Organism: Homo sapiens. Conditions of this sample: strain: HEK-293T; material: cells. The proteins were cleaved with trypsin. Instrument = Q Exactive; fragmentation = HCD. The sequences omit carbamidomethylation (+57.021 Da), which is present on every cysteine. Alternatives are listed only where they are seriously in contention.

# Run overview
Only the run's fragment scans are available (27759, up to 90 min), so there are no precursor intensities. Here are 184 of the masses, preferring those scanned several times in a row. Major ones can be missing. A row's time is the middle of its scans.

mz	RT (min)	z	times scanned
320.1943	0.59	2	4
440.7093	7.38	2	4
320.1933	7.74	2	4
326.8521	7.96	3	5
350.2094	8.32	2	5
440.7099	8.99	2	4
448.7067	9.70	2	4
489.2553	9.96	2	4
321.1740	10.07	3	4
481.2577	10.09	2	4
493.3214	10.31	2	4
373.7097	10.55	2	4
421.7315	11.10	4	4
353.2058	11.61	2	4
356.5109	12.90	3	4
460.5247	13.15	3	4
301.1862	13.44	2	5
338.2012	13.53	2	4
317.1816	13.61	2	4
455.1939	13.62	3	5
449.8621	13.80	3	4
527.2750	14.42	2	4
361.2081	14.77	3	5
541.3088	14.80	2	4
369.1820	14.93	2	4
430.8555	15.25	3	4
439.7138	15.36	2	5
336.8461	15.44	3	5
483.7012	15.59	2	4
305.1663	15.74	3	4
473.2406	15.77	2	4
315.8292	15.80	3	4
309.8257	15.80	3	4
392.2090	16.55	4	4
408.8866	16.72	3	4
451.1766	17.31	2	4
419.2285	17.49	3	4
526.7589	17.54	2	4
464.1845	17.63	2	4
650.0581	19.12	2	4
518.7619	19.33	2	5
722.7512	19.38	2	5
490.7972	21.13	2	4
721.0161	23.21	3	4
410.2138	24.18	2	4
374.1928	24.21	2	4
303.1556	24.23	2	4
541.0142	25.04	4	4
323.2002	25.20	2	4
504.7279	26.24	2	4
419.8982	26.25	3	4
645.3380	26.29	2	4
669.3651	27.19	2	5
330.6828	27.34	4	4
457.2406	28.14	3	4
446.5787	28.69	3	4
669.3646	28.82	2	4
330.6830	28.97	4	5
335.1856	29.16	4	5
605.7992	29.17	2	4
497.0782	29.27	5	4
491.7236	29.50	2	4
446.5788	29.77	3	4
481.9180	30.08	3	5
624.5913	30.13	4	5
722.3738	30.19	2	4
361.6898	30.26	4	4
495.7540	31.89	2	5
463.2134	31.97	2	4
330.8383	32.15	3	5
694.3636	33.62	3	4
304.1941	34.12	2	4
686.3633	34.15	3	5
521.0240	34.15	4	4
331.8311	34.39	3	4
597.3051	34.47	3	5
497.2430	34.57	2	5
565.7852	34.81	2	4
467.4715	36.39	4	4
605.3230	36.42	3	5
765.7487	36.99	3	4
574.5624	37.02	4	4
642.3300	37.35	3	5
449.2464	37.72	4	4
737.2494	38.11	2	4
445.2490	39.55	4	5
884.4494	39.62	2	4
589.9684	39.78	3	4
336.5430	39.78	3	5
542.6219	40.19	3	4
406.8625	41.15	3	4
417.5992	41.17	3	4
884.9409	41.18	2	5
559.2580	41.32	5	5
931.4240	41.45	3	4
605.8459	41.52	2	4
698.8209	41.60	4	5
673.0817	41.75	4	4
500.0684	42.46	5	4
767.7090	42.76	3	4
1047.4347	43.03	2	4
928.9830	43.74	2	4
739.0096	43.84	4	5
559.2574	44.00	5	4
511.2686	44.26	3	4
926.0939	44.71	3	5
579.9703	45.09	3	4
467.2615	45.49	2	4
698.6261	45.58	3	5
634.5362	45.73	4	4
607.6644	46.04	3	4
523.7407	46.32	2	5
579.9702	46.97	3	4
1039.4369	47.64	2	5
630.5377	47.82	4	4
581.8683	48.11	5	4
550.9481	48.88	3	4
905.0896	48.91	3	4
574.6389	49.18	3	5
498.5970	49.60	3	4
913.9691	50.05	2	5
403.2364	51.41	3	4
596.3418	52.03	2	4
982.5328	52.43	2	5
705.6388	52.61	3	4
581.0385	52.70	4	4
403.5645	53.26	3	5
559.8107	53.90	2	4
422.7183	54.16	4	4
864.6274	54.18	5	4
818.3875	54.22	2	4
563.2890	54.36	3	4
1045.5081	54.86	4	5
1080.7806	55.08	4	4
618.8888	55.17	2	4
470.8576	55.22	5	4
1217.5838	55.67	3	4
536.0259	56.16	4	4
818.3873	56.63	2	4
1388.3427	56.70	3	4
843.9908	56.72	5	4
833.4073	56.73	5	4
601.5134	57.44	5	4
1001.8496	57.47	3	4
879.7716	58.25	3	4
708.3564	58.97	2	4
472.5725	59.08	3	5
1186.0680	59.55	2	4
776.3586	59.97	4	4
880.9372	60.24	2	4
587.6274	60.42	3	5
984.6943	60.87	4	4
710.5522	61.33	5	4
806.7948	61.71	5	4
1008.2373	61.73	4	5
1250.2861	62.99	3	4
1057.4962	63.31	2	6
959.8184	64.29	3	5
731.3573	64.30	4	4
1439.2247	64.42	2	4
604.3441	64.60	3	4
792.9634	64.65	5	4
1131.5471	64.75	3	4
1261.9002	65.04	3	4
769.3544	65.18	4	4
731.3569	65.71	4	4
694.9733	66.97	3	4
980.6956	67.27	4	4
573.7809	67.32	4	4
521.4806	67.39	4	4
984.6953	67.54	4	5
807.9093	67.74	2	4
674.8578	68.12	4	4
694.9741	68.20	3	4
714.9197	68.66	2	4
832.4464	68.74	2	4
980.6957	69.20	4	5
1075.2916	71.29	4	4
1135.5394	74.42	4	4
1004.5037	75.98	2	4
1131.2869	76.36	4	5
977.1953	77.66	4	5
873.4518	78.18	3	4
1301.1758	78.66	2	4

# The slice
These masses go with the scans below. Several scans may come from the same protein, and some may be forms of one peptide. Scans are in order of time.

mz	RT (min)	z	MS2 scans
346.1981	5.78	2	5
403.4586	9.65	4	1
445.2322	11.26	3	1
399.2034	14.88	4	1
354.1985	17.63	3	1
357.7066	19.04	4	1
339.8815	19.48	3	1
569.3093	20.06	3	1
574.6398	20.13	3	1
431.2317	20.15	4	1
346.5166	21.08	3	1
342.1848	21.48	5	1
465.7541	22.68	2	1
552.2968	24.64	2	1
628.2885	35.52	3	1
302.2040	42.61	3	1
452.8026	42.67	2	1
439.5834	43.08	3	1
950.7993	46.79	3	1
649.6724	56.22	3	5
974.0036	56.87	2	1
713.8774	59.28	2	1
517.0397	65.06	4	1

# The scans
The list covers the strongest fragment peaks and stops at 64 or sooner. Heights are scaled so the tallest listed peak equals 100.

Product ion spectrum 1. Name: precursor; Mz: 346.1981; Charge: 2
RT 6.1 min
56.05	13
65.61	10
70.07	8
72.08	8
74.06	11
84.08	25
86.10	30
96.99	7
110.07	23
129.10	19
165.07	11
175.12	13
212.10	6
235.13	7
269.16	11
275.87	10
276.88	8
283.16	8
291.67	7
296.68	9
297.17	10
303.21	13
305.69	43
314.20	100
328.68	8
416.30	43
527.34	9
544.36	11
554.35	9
Interpretation: unidentified

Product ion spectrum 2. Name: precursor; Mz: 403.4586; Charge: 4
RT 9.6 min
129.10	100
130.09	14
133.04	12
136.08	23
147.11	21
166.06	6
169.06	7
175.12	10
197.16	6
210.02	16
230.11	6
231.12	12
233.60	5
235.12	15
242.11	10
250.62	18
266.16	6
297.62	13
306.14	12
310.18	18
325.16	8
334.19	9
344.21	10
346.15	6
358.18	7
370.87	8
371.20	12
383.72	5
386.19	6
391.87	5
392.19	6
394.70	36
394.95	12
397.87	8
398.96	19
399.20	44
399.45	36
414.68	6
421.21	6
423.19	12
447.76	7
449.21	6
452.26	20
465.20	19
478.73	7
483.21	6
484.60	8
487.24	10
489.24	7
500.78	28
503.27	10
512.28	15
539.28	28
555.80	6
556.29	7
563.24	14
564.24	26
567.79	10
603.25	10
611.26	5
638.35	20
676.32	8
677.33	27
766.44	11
Interpretation: CGKHQPHKVTQYK - 90%
Marked peaks: 129.10 = y1-H2O, 130.09 = y1-NH3, 133.04 = a1, 136.08 = imm. Y, 147.11 = y1, 230.11 = int TQ, 233.60 = b4-NH3^2+, 235.12 = int PH, 242.11 = b4^2+, 266.16 = int KH, 297.62 = b5-NH3^2+, 306.14 = b5^2+, 310.18 = y2, 325.16 = b8^3+, 334.19 = y8^3+, 346.15 = b3, 358.18 = b9^3+, 383.72 = y6^2+, 391.87 = b10^3+, 398.96 = prec-H2O^4+, 399.20 = prec-NH3^4+, 399.45 = prec-NH3^4+ isotope, 414.68 = b7-NH3^2+, 421.21 = y3-NH3, 423.19 = b7^2+, 452.26 = y7^2+, 465.20 = b4-H2O, 478.73 = b8-NH3^2+, 483.21 = b4, 487.24 = b8^2+, 500.78 = y8^2+, 539.28 = y4, 555.80 = y9-H2O^2+, 556.29 = y9-NH3^2+, 611.26 = b5, 638.35 = y5, 766.44 = y6

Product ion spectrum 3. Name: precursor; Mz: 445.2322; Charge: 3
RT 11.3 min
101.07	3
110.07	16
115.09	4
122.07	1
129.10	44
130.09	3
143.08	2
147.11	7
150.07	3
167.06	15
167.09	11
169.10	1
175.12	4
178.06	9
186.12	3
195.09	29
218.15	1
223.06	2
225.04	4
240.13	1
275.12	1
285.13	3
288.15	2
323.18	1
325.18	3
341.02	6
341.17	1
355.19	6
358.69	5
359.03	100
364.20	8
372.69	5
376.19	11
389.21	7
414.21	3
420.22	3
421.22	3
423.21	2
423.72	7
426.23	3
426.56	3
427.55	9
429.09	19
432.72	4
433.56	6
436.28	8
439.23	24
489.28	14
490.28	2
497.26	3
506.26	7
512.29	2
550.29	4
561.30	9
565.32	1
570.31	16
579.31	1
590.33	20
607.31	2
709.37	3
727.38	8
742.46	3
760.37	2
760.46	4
Interpretation: GHKFHHTIGGSR - 99%
Marked peaks: 110.07 = imm. H, 167.09 = a2, 175.12 = y1, 195.09 = b2, 275.12 = int HH, 285.13 = int FH, 323.18 = b3, 355.19 = y7-H2O^2+, 364.20 = y7^2+, 372.69 = b6^2+, 376.19 = y4, 414.21 = b7-H2O^2+, 423.21 = b7^2+, 423.72 = y8-H2O^2+, 426.23 = y11^3+, 432.72 = y8^2+, 439.23 = prec-H2O^3+, 489.28 = y5, 497.26 = y9-H2O^2+, 506.26 = y9^2+, 550.29 = int HKFH, 561.30 = y10-H2O^2+, 570.31 = y10^2+, 579.31 = a5, 590.33 = y6, 607.31 = b5, 709.37 = y7-H2O, 727.38 = y7

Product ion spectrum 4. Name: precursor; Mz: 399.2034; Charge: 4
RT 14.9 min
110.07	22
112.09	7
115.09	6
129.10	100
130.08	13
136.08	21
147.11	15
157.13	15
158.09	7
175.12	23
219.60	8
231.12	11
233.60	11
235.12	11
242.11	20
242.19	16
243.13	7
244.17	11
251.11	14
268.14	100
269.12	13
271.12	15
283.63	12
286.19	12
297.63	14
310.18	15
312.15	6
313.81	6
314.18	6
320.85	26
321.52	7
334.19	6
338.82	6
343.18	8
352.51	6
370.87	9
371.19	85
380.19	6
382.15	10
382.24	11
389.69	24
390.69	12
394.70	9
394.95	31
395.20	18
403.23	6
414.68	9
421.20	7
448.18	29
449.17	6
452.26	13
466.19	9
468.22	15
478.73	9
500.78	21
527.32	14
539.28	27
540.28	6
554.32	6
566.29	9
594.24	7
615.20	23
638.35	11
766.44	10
Compared with scan 2, the neutral mass is about 17.02 Da lighter. The peaks in common include scan 2's y1, y2, y4, y5, y6, y7^2+, y8^2+ and y8^3+. Moved by the same mass, divided by the ion's charge: that scan's b5 to 594.24, b5^2+ to 297.63, b7^2+ to 414.68, b8^2+ to 478.73, b9^3+ to 352.51.
Interpretation: CGKHQ[-17.0265]PHKVTQYK - 65%; else another sequence or form - 35%
Marked peaks: 110.07 = imm. H, 129.10 = y1-H2O, 130.08 = y1-NH3, 136.08 = imm. Y, 147.11 = y1, 233.60 = b4-NH3^2+, 242.11 = b4^2+, 297.63 = b5^2+, 310.18 = y2, 334.19 = y8^3+, 352.51 = b9^3+, 394.70 = prec-H2O^4+, 394.95 = prec-NH3^4+, 395.20 = prec-NH3^4+ isotope, 414.68 = b7^2+, 421.20 = y3-NH3, 452.26 = y7^2+, 466.19 = b4-NH3, 478.73 = b8^2+, 500.78 = y8^2+, 539.28 = y4, 594.24 = b5, 638.35 = y5, 766.44 = y6

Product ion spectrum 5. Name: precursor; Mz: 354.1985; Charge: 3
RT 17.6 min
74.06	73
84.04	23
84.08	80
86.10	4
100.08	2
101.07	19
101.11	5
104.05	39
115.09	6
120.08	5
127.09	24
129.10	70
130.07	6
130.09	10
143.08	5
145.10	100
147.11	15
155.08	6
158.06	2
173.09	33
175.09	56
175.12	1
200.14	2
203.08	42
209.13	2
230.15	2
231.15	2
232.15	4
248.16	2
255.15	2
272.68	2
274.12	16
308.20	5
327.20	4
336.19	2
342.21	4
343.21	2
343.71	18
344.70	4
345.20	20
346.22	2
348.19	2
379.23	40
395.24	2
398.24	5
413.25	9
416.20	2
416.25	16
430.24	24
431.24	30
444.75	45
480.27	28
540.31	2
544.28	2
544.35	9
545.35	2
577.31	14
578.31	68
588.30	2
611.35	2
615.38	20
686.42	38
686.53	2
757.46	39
Interpretation: TAMAAAKAPTK - 99%
Marked peaks: 74.06 = y1^2+, 84.08 = imm. K-NH3, 101.11 = imm. K, 104.05 = imm. M, 115.09 = int AA-CO, 129.10 = y1-H2O, 130.09 = y1-NH3, 143.08 = int AA, 145.10 = a2, 147.11 = y1, 155.08 = b2-H2O, 173.09 = b2, 175.09 = int AM-CO, 200.14 = int AK, 203.08 = int AM, 230.15 = y2-H2O, 248.16 = y2, 272.68 = y5^2+, 274.12 = int AMA, 308.20 = y6^2+, 327.20 = y3-H2O, 342.21 = int AAAK, 343.71 = y7^2+, 348.19 = prec-H2O^3+, 379.23 = y8^2+, 398.24 = y4-H2O, 416.25 = y4, 444.75 = y9^2+, 480.27 = y10^2+, 615.38 = y6, 686.42 = y7, 757.46 = y8

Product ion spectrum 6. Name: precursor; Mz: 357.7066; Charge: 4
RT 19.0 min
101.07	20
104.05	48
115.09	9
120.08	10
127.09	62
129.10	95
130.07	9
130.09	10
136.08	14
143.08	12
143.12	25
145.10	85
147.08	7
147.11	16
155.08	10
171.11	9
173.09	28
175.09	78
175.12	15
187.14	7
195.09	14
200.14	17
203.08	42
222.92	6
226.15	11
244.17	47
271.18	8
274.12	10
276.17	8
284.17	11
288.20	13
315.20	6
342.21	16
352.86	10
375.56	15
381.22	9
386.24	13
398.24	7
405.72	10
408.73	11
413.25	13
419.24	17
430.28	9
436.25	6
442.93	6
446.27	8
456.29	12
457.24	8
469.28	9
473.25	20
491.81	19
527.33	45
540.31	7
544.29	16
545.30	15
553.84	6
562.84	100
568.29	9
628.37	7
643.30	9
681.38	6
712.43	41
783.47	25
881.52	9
Relative to scan 5, this peptide measures about 367.22 Da heavier. Shared peaks include that scan's b2 and y1. Shifted by that mass, divided by the ion's charge: that scan's y4 to 783.47 (y8 here), y5^2+ to 456.29 (y9^2+ here), y6^2+ to 491.81 (y10^2+ here), y7^2+ to 527.33 (y11^2+ here), y8^2+ to 562.84 (y12^2+ here).
Interpretation: TAMAAAKAPTKAAPK - 99%
Marked peaks: 104.05 = imm. M, 115.09 = int AA-CO, 129.10 = y1-H2O, 130.09 = y1-NH3, 143.08 = int AA, 145.10 = a2, 147.11 = y1, 155.08 = b2-H2O, 173.09 = b2, 175.09 = int AM-CO, 200.14 = int AK, 203.08 = int AM, 226.15 = y2-H2O, 244.17 = y2, 271.18 = int AAK, 274.12 = int AMA, 315.20 = y3, 342.21 = int AAAK, 375.56 = y12^3+, 386.24 = y4, 398.24 = int KAPT, 419.24 = y13^3+, 442.93 = y14^3+, 456.29 = y9^2+, 469.28 = int PTKAA, 491.81 = y10^2+, 527.33 = y11^2+, 553.84 = y12-H2O^2+, 562.84 = y12^2+, 628.37 = y13^2+, 712.43 = y7, 783.47 = y8

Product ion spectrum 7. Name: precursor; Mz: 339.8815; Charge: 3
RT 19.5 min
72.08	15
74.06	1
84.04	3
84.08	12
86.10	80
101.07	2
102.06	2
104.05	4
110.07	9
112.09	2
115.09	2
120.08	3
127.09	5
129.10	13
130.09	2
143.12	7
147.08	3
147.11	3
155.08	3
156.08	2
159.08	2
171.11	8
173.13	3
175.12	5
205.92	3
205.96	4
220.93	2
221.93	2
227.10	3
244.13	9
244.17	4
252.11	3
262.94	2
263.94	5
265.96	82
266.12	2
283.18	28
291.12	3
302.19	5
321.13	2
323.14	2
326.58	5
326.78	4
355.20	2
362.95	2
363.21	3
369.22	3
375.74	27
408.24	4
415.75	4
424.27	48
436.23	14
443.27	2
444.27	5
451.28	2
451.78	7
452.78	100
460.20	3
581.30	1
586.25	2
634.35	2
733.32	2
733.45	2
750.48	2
Interpretation: LGPPKRPPR - 98%
Marked peaks: 84.08 = imm. K-NH3, 86.10 = imm. L/I, 112.09 = imm. R-NH3, 127.09 = int GP-CO, 143.12 = a2, 155.08 = int GP, 171.11 = b2, 175.12 = y1, 283.18 = y7^3+, 302.19 = y8^3+, 369.22 = y3, 375.74 = y6^2+, 415.75 = y7-NH3^2+, 424.27 = y7^2+, 444.27 = y8-NH3^2+, 452.78 = y8^2+, 733.45 = y6-NH3, 750.48 = y6

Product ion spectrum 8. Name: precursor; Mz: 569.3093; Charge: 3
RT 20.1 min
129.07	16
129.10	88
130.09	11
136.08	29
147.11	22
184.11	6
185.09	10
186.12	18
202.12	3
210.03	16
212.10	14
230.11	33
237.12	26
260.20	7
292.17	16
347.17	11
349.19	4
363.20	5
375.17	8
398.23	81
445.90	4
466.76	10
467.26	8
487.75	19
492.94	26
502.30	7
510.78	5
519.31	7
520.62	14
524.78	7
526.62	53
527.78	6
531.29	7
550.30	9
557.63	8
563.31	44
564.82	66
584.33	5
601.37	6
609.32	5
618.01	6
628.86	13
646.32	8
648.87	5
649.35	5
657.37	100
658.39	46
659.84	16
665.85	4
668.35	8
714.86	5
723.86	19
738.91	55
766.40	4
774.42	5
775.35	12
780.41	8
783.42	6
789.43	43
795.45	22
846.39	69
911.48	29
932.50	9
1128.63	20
Interpretation: GATYGKPVHHGVNQLK - 99%
Marked peaks: 129.07 = b2, 129.10 = y1-H2O, 130.09 = y1-NH3, 136.08 = imm. Y, 147.11 = y1, 186.12 = int GK, 202.12 = a3, 212.10 = b3-H2O, 230.11 = b3, 260.20 = y2, 349.19 = int YGK, 375.17 = b4-H2O, 398.23 = y7^2+, 466.76 = y8^2+, 492.94 = y13^3+, 502.30 = y4, 524.78 = b10^2+, 526.62 = y14^3+, 550.30 = y15^3+, 563.31 = prec-H2O^3+, 564.82 = y10^2+, 601.37 = y5, 628.86 = y11^2+, 648.87 = y12-NH3^2+, 657.37 = y12^2+, 658.39 = y6, 659.84 = b13^2+, 714.86 = b14-H2O^2+, 723.86 = b14^2+, 738.91 = y13^2+, 774.42 = b8, 780.41 = b15^2+, 789.43 = y14^2+, 795.45 = y7, 911.48 = b9, 932.50 = y8, 1128.63 = y10

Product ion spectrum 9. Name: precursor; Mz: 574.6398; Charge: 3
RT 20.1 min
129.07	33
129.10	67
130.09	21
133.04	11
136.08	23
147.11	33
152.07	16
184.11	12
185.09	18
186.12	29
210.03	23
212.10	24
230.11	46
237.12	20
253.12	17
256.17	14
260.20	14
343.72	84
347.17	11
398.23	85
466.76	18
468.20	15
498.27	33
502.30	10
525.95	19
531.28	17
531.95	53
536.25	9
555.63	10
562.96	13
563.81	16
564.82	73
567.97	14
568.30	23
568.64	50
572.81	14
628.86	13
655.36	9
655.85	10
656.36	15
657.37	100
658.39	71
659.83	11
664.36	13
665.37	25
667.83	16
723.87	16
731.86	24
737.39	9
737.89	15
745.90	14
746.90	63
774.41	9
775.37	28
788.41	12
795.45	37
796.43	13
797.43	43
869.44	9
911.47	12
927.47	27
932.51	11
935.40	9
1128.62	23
Interpretation: not identified

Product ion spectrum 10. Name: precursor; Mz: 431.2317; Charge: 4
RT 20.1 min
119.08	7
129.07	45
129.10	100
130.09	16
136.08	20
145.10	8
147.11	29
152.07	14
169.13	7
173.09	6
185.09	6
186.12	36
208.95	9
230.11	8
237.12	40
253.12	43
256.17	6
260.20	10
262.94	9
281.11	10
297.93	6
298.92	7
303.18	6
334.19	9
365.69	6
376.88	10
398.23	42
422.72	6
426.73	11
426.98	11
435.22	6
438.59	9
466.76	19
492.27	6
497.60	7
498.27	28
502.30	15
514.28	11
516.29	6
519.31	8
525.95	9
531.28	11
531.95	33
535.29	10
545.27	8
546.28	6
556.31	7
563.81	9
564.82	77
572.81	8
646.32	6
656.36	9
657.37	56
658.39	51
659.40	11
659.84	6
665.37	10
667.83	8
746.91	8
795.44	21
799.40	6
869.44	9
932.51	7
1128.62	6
Interpretation: none found

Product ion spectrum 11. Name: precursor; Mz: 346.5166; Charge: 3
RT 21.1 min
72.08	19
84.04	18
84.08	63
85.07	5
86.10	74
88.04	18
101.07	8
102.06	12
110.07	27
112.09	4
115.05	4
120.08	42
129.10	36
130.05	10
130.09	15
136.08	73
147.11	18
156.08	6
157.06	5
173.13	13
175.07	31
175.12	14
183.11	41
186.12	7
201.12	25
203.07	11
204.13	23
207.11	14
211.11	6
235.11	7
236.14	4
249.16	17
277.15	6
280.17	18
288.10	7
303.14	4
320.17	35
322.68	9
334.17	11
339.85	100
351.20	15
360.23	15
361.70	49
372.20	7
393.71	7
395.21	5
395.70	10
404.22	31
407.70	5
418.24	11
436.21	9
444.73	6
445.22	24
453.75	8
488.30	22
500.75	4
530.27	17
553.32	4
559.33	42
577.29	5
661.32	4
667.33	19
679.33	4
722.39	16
Interpretation: DSLYAQGKR - 99%
Marked peaks: 84.04 = imm. Q-NH3, 84.08 = imm. K-NH3, 86.10 = imm. L/I, 88.04 = a1, 101.07 = imm. Q, 112.09 = imm. R-NH3, 136.08 = imm. Y, 175.07 = a2, 175.12 = y1, 203.07 = b2, 236.14 = y4-NH3^2+, 280.17 = y5^2+, 360.23 = y3, 361.70 = y6^2+, 418.24 = y7^2+, 488.30 = y4, 559.33 = y5, 722.39 = y6

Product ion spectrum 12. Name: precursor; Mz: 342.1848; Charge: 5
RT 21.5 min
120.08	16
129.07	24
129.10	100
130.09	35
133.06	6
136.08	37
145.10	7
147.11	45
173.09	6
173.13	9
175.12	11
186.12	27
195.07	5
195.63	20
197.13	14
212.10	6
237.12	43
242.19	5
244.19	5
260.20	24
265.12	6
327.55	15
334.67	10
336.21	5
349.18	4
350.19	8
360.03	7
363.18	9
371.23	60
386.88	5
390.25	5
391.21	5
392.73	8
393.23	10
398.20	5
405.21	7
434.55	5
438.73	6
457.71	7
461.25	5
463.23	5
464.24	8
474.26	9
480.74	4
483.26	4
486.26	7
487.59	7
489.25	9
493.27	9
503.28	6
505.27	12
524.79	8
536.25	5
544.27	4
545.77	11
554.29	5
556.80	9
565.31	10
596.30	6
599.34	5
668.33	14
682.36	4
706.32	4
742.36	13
Interpretation: GATYGKPVHHGVN[+0.9840]QLK - 50%; else GATYGKPVHHGVNQ[+0.9840]LK - 35%; else another sequence or form - 15%
Marked peaks (best match): 129.07 = b2, 129.10 = y1-H2O, 130.09 = y1-NH3, 136.08 = imm. Y, 147.11 = y1, 212.10 = b3-H2O, 242.19 = y2-H2O, 260.20 = y2, 349.18 = int YGK, 371.23 = y3-NH3, 486.26 = y4-NH3, 493.27 = y13^3+, 503.28 = y4, 544.27 = b11-H2O^2+, 556.80 = y10-NH3^2+, 565.31 = y10^2+

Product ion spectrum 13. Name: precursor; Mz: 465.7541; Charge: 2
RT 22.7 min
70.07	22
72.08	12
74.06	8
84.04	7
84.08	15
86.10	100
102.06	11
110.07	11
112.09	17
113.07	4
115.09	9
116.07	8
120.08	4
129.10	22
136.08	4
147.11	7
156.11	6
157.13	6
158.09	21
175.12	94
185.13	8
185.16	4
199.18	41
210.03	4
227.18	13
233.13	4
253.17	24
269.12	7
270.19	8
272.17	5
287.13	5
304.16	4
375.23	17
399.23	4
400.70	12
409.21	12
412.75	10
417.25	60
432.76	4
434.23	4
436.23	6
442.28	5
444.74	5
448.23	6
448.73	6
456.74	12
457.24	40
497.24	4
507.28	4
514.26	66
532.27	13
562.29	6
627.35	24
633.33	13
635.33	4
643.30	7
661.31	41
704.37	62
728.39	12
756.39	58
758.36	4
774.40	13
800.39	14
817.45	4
Interpretation: LREDLER - 90%
Marked peaks: 84.04 = imm. E-H2O, 86.10 = imm. L/I, 102.06 = imm. E, 112.09 = imm. R-NH3, 158.09 = y1-NH3, 175.12 = y1, 253.17 = b2-NH3, 270.19 = b2, 287.13 = y2-NH3, 304.16 = y2, 399.23 = b3, 400.70 = y6-NH3^2+, 409.21 = y6^2+, 417.25 = y3, 456.74 = prec-H2O^2+, 457.24 = prec-NH3^2+, 497.24 = b4-NH3, 514.26 = b4, 532.27 = y4, 627.35 = b5, 643.30 = y5-H2O, 661.31 = y5, 728.39 = a6, 756.39 = b6, 800.39 = y6-NH3

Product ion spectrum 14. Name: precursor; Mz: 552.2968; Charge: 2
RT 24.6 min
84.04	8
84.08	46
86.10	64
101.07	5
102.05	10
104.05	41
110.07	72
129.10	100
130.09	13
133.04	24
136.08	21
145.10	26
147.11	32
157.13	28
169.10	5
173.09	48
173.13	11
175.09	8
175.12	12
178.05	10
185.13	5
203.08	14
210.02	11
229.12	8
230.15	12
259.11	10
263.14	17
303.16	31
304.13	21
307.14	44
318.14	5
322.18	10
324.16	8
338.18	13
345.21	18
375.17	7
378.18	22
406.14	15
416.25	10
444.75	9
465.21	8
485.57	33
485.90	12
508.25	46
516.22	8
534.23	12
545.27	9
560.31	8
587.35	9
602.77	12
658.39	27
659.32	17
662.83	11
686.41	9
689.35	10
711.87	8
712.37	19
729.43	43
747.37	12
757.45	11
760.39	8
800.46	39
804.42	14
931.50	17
Relative to scan 5, this peptide measures about 43.01 Da heavier. Shared peaks include that scan's b2, y1 and y4. Shifted by that mass: scan 5's y6 to 658.39, y7 to 729.43, y8 to 800.46.
Interpretation: TAMAAAK[+43.0058]APTK - 90%
Marked peaks: 84.08 = imm. K-NH3, 104.05 = imm. M, 129.10 = y1-H2O, 130.09 = y1-NH3, 145.10 = a2, 147.11 = y1, 173.09 = b2, 230.15 = y2-H2O, 304.13 = b3, 345.21 = y3, 375.17 = b4, 416.25 = y4, 587.35 = y5, 658.39 = y6, 729.43 = y7, 800.46 = y8, 931.50 = y9

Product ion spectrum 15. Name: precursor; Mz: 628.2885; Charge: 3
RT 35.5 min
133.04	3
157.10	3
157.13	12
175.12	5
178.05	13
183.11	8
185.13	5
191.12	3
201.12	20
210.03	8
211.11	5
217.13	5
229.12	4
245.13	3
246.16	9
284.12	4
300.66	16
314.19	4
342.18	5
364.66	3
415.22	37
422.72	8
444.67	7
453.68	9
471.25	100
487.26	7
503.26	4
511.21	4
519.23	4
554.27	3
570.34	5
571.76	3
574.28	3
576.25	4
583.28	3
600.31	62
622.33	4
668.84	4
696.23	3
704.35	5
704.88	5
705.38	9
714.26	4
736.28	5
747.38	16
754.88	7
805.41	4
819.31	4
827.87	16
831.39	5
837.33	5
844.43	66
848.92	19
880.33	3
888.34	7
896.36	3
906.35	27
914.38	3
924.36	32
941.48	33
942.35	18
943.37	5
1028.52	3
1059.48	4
Interpretation: EVGGGHGCTSPPFPQEAR - 99%
Marked peaks: 133.04 = imm. C(cam), 157.10 = int VG, 175.12 = y1, 201.12 = a2, 211.11 = b2-H2O, 217.13 = int PF-CO, 229.12 = b2, 245.13 = int PF, 246.16 = y2, 300.66 = y5^2+, 342.18 = int PPF, 422.72 = y7^2+, 471.25 = y8^2+, 503.26 = y4, 511.21 = b11-H2O^2+, 519.23 = b6-H2O, 576.25 = b7-H2O, 583.28 = y5-NH3, 600.31 = y5, 736.28 = b8-H2O, 747.38 = y6, 827.87 = y16^2+, 837.33 = b9-H2O, 844.43 = y7, 924.36 = b10-H2O, 941.48 = y8, 1028.52 = y9

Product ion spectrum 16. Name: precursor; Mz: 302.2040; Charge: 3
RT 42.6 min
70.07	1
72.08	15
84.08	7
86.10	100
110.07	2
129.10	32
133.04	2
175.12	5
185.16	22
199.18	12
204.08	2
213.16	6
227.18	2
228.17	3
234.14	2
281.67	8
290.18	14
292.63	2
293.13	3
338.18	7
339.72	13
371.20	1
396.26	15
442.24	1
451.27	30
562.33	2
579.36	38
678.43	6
Interpretation: LLVKLYR - 99%
Marked peaks: 72.08 = imm. V, 84.08 = imm. K-NH3, 86.10 = imm. L/I, 175.12 = y1, 185.16 = int LV-CO, 199.18 = a2, 213.16 = int LV, 227.18 = b2, 228.17 = int VK, 281.67 = y4-NH3^2+, 290.18 = y4^2+, 338.18 = y2, 339.72 = y5^2+, 396.26 = y6^2+, 451.27 = y3, 562.33 = y4-NH3, 579.36 = y4, 678.43 = y5

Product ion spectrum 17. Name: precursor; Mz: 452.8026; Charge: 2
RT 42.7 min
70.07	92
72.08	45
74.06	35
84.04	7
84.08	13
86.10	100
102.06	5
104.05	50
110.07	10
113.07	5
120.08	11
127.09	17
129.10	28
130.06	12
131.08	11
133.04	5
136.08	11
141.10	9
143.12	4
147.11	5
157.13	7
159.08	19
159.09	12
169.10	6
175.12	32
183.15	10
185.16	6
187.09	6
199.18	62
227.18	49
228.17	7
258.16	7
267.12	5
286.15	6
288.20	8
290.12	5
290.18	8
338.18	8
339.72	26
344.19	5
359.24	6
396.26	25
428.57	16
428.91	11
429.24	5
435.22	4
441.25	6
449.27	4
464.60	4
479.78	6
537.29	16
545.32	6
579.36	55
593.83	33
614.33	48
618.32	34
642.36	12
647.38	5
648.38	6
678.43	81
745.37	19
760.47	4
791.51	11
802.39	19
Same neutral mass as scan 16, in a different charge state and at about the same time. Recurring here: that scan's b2, y1, y2, y4, y4^2+, y5, y5^2+ and y6^2+.
Interpretation: LLVKLYR - 95%
Marked peaks: 72.08 = imm. V, 84.08 = imm. K-NH3, 86.10 = imm. L/I, 136.08 = imm. Y, 175.12 = y1, 199.18 = a2, 227.18 = b2, 228.17 = int VK, 290.18 = y4^2+, 338.18 = y2, 339.72 = y5^2+, 396.26 = y6^2+, 579.36 = y4, 678.43 = y5, 791.51 = y6

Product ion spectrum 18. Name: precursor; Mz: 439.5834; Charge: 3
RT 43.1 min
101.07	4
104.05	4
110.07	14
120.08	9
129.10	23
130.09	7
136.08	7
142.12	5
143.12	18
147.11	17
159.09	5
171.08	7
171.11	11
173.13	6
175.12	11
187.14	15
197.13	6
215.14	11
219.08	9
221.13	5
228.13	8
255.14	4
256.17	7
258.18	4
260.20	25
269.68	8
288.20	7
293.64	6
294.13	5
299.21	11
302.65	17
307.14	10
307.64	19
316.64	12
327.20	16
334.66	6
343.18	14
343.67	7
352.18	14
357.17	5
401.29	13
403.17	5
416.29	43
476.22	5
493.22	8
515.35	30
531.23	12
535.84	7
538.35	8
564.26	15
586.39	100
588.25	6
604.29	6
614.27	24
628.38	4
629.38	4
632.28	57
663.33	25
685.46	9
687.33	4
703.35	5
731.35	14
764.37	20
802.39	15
Interpretation: DMRQTVAVGVIK - 99%
Marked peaks: 101.07 = imm. Q, 104.05 = imm. M, 129.10 = y1-H2O, 130.09 = y1-NH3, 143.12 = int VA-CO, 147.11 = y1, 171.11 = int VA, 219.08 = a2, 228.13 = int AVG, 256.17 = int VGV, 258.18 = y5^2+, 260.20 = y2, 307.64 = b5-H2O^2+, 316.64 = b5^2+, 327.20 = int VAVG, 357.17 = b6-H2O^2+, 403.17 = b3, 416.29 = y4, 515.35 = y5, 531.23 = b4, 535.84 = y10^2+, 586.39 = y6, 604.29 = a5, 614.27 = b5-H2O, 632.28 = b5, 685.46 = y7, 731.35 = b6, 802.39 = b7

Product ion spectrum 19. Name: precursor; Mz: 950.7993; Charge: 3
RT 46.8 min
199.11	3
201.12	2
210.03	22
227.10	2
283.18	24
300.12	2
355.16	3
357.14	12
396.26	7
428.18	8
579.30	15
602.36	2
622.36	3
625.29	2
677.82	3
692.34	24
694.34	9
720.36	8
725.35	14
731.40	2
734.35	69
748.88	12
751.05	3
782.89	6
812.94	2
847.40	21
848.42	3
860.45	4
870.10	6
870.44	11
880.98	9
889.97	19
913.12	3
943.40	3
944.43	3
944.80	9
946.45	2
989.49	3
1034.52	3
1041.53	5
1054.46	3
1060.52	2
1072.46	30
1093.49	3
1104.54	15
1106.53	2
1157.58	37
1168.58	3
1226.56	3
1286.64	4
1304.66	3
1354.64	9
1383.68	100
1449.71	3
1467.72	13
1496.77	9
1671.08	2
Interpretation: [+42.0106]-AEGGASKGGGEEPGKLPEPAEEESQVLR - 99%
Marked peaks: 199.11 = int EP-CO, 227.10 = int EP, 283.18 = int PGK, 300.12 = b3, 357.14 = b4, 396.26 = int PGKL, 428.18 = b5, 579.30 = y10^2+, 602.36 = y5, 622.36 = int PGKLPE, 625.29 = b7-H2O, 677.82 = b15^2+, 692.34 = y12^2+, 725.35 = b16-H2O^2+, 731.40 = y6, 734.35 = b16^2+, 748.88 = y13^2+, 782.89 = b17^2+, 812.94 = y14^2+, 847.40 = b18^2+, 860.45 = y7, 870.10 = y26^3+, 870.44 = y26^3+ isotope, 889.97 = y16^2+, 913.12 = y27^3+, 943.40 = b11, 944.80 = prec-H2O^3+, 989.49 = y8, 1054.46 = b12-H2O, 1060.52 = y9, 1072.46 = b12, 1104.54 = y21^2+, 1157.58 = y10, 1168.58 = y22^2+, 1286.64 = y11, 1304.66 = y26^2+, 1354.64 = b15, 1383.68 = y12, 1449.71 = b16-H2O, 1467.72 = b16, 1496.77 = y13

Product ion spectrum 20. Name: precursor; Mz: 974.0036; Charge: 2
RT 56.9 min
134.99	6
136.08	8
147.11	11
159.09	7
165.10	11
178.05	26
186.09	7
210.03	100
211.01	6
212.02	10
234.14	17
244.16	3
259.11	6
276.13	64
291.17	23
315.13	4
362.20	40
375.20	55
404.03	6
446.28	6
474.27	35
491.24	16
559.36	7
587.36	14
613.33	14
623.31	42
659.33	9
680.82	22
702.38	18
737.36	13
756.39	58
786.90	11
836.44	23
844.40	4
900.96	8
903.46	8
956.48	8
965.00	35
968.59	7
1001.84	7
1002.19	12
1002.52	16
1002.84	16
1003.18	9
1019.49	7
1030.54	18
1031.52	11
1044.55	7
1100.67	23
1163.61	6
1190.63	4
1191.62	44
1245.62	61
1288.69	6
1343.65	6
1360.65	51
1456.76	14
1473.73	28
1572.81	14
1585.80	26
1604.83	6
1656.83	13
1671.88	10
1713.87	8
Interpretation: FQVVINGREFPPAEAGSK with an M+1 precursor - 90%
Marked peaks: 147.11 = y1, 234.14 = y2, 259.11 = b2-NH3, 276.13 = b2, 291.17 = y3, 362.20 = y4, 375.20 = b3, 446.28 = a4, 474.27 = b4, 491.24 = y5, 559.36 = a5, 587.36 = b5, 623.31 = y12^2+, 659.33 = y7, 756.39 = y8, 903.46 = y9, 965.00 = prec-NH3^2+, 1190.63 = b10, 1245.62 = y12

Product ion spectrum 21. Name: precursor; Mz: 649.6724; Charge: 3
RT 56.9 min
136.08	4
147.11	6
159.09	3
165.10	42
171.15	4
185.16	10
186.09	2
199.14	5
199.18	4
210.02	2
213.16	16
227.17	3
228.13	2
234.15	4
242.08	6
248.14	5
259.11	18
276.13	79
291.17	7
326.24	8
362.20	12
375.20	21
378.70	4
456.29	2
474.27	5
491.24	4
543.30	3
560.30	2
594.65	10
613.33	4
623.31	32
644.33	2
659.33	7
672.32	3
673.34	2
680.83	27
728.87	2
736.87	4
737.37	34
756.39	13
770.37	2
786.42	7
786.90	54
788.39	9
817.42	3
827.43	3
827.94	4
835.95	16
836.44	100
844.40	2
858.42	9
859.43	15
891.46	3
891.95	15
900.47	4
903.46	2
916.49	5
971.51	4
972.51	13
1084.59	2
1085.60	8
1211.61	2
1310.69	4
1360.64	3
Interpretation: FQVVINGREFPPAEAGSK with an M+1 precursor - 90%
Marked peaks: 147.11 = y1, 234.15 = y2, 248.14 = a2, 259.11 = b2-NH3, 276.13 = b2, 291.17 = y3, 362.20 = y4, 375.20 = b3, 378.70 = y8^2+, 474.27 = b4, 491.24 = y5, 623.31 = y12^2+, 659.33 = y7, 736.87 = y14^2+, 756.39 = y8, 786.42 = y15^2+, 827.43 = y16-NH3^2+, 827.94 = y16-NH3^2+ isotope, 835.95 = y16^2+, 903.46 = y9

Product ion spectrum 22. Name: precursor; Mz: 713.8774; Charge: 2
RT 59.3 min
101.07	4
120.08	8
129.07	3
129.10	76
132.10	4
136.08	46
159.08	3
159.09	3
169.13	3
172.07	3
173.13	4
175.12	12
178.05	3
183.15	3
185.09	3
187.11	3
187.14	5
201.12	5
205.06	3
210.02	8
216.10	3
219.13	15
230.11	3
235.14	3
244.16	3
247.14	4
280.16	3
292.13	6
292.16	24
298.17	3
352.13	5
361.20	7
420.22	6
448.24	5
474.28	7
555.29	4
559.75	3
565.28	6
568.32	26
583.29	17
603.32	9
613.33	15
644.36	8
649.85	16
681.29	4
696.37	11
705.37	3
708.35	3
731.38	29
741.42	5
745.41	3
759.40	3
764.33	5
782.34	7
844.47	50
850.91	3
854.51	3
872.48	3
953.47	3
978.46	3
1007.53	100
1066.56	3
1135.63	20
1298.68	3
Interpretation: GAYKYIQELWR - 99%
Marked peaks: 101.07 = a2, 129.07 = b2, 136.08 = imm. Y, 159.09 = imm. W, 175.12 = y1, 292.13 = b3, 292.16 = int YK, 361.20 = y2, 420.22 = b4, 474.28 = y3, 555.29 = a5, 565.28 = b5-H2O, 568.32 = y8^2+, 583.29 = b5, 603.32 = y4, 649.85 = y9^2+, 696.37 = b6, 731.38 = y5, 844.47 = y6, 953.47 = b8, 1007.53 = y7, 1066.56 = b9, 1135.63 = y8, 1298.68 = y9

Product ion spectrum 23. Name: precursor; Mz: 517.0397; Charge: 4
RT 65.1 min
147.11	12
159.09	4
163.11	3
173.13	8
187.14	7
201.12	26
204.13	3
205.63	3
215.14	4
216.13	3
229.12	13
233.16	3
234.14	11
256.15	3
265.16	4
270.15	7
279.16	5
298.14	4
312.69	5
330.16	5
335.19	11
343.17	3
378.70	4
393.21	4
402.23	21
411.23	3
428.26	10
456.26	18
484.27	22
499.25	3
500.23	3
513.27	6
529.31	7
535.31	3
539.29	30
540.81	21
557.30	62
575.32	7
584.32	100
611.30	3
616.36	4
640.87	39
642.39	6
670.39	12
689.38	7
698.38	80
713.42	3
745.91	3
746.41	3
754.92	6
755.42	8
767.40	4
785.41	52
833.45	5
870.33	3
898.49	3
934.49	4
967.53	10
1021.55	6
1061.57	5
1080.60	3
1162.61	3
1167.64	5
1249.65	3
Interpretation: ERGITIDISLWK[+42.0470]FETSK - 90%
Marked peaks: 147.11 = y1, 159.09 = imm. W, 173.13 = int IS-CO, 187.14 = int IT-CO, 201.12 = int IS, 215.14 = int IT, 216.13 = y2-H2O, 229.12 = int ID, 234.14 = y2, 270.15 = b5-H2O^2+, 279.16 = b5^2+, 330.16 = int TID, 335.19 = y3, 343.17 = b3, 393.21 = b7^2+, 428.26 = a4, 456.26 = b4, 484.27 = y7^2+, 529.31 = a5, 539.29 = b5-H2O, 540.81 = y8^2+, 557.30 = b5, 575.32 = y9-H2O^2+, 584.32 = y9^2+, 611.30 = y5, 640.87 = y10^2+, 642.39 = a6, 670.39 = b6, 689.38 = y11-H2O^2+, 698.38 = y11^2+, 745.91 = y12-H2O^2+, 746.41 = y12-NH3^2+, 754.92 = y12^2+, 755.42 = y12^2+ isotope, 767.40 = b7-H2O, 785.41 = b7, 898.49 = b8, 967.53 = y7, 1080.60 = y8, 1167.64 = y9

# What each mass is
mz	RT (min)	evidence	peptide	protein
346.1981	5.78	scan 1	unknown	-
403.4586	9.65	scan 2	CGKHQPHKVTQYK	RPL36A (or a close relative)
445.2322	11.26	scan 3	GHKFHHTIGGSR	RPL15
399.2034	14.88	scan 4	CGKHQ[-17.0265]PHKVTQYK (uncertain)	RPL36A (or a close relative), if the peptide is right
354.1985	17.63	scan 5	TAMAAAKAPTK	RPL24
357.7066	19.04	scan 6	TAMAAAKAPTKAAPK	RPL24
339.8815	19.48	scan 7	LGPPKRPPR	MRPS12
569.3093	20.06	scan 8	GATYGKPVHHGVNQLK	RPL15
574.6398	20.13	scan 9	unknown	-
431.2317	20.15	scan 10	unknown	-
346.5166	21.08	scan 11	DSLYAQGKR	RPL36A
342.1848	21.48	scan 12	GATYGKPVHHGVN[+0.9840]QLK (site uncertain)	RPL15
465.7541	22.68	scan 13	LREDLER	RPS18 (or a close relative)
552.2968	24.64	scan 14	TAMAAAK[+43.0058]APTK	RPL24
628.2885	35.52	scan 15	EVGGGHGCTSPPFPQEAR	LIN28B
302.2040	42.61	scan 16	LLVKLYR	RPL18 (or a close relative)
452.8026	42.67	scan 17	LLVKLYR	RPL18 (or a close relative)
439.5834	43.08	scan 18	DMRQTVAVGVIK	EEF1A1 (or a close relative)
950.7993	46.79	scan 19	[+42.0106]-AEGGASKGGGEEPGKLPEPAEEESQVLR	LIN28B
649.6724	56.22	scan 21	FQVVINGREFPPAEAGSK with an M+1 precursor	ADAR
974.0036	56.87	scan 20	FQVVINGREFPPAEAGSK with an M+1 precursor	ADAR
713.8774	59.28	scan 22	GAYKYIQELWR	RPL15
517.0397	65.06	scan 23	ERGITIDISLWK[+42.0470]FETSK	EEF1A1 (or a close relative)

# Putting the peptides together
- Scans 2 and 11: 2 peptides of Large ribosomal subunit protein eL42 (RPL36A, P83881). These scans cover residues 15-27 and 31-39 of its 106 residues. 1 of the peptides could also come from a close relative. Scan 4 may belong here too.
- Scans 3, 8, 12 and 22: 3 peptides of Large ribosomal subunit protein eL15 (RPL15, P61313). These scans cover residues 2-12, 78-93 and 177-188 of its 204 residues.
- Scans 5, 6 and 14: 2 peptides of Large ribosomal subunit protein eL24 (RPL24, P83731). These scans cover residues 125-139 of its 157 residues.
- Scans 15 and 19: 2 peptides of Protein lin-28 homolog B (LIN28B, Q6ZN17). These scans cover residues 2-29 and 194-211 of its 250 residues.
- Scans 18 and 23: 2 peptides of Elongation factor 1-alpha 1 (EEF1A1, P68104). These scans cover residues 68-84 and 428-439 of its 462 residues. Each could also come from a close relative.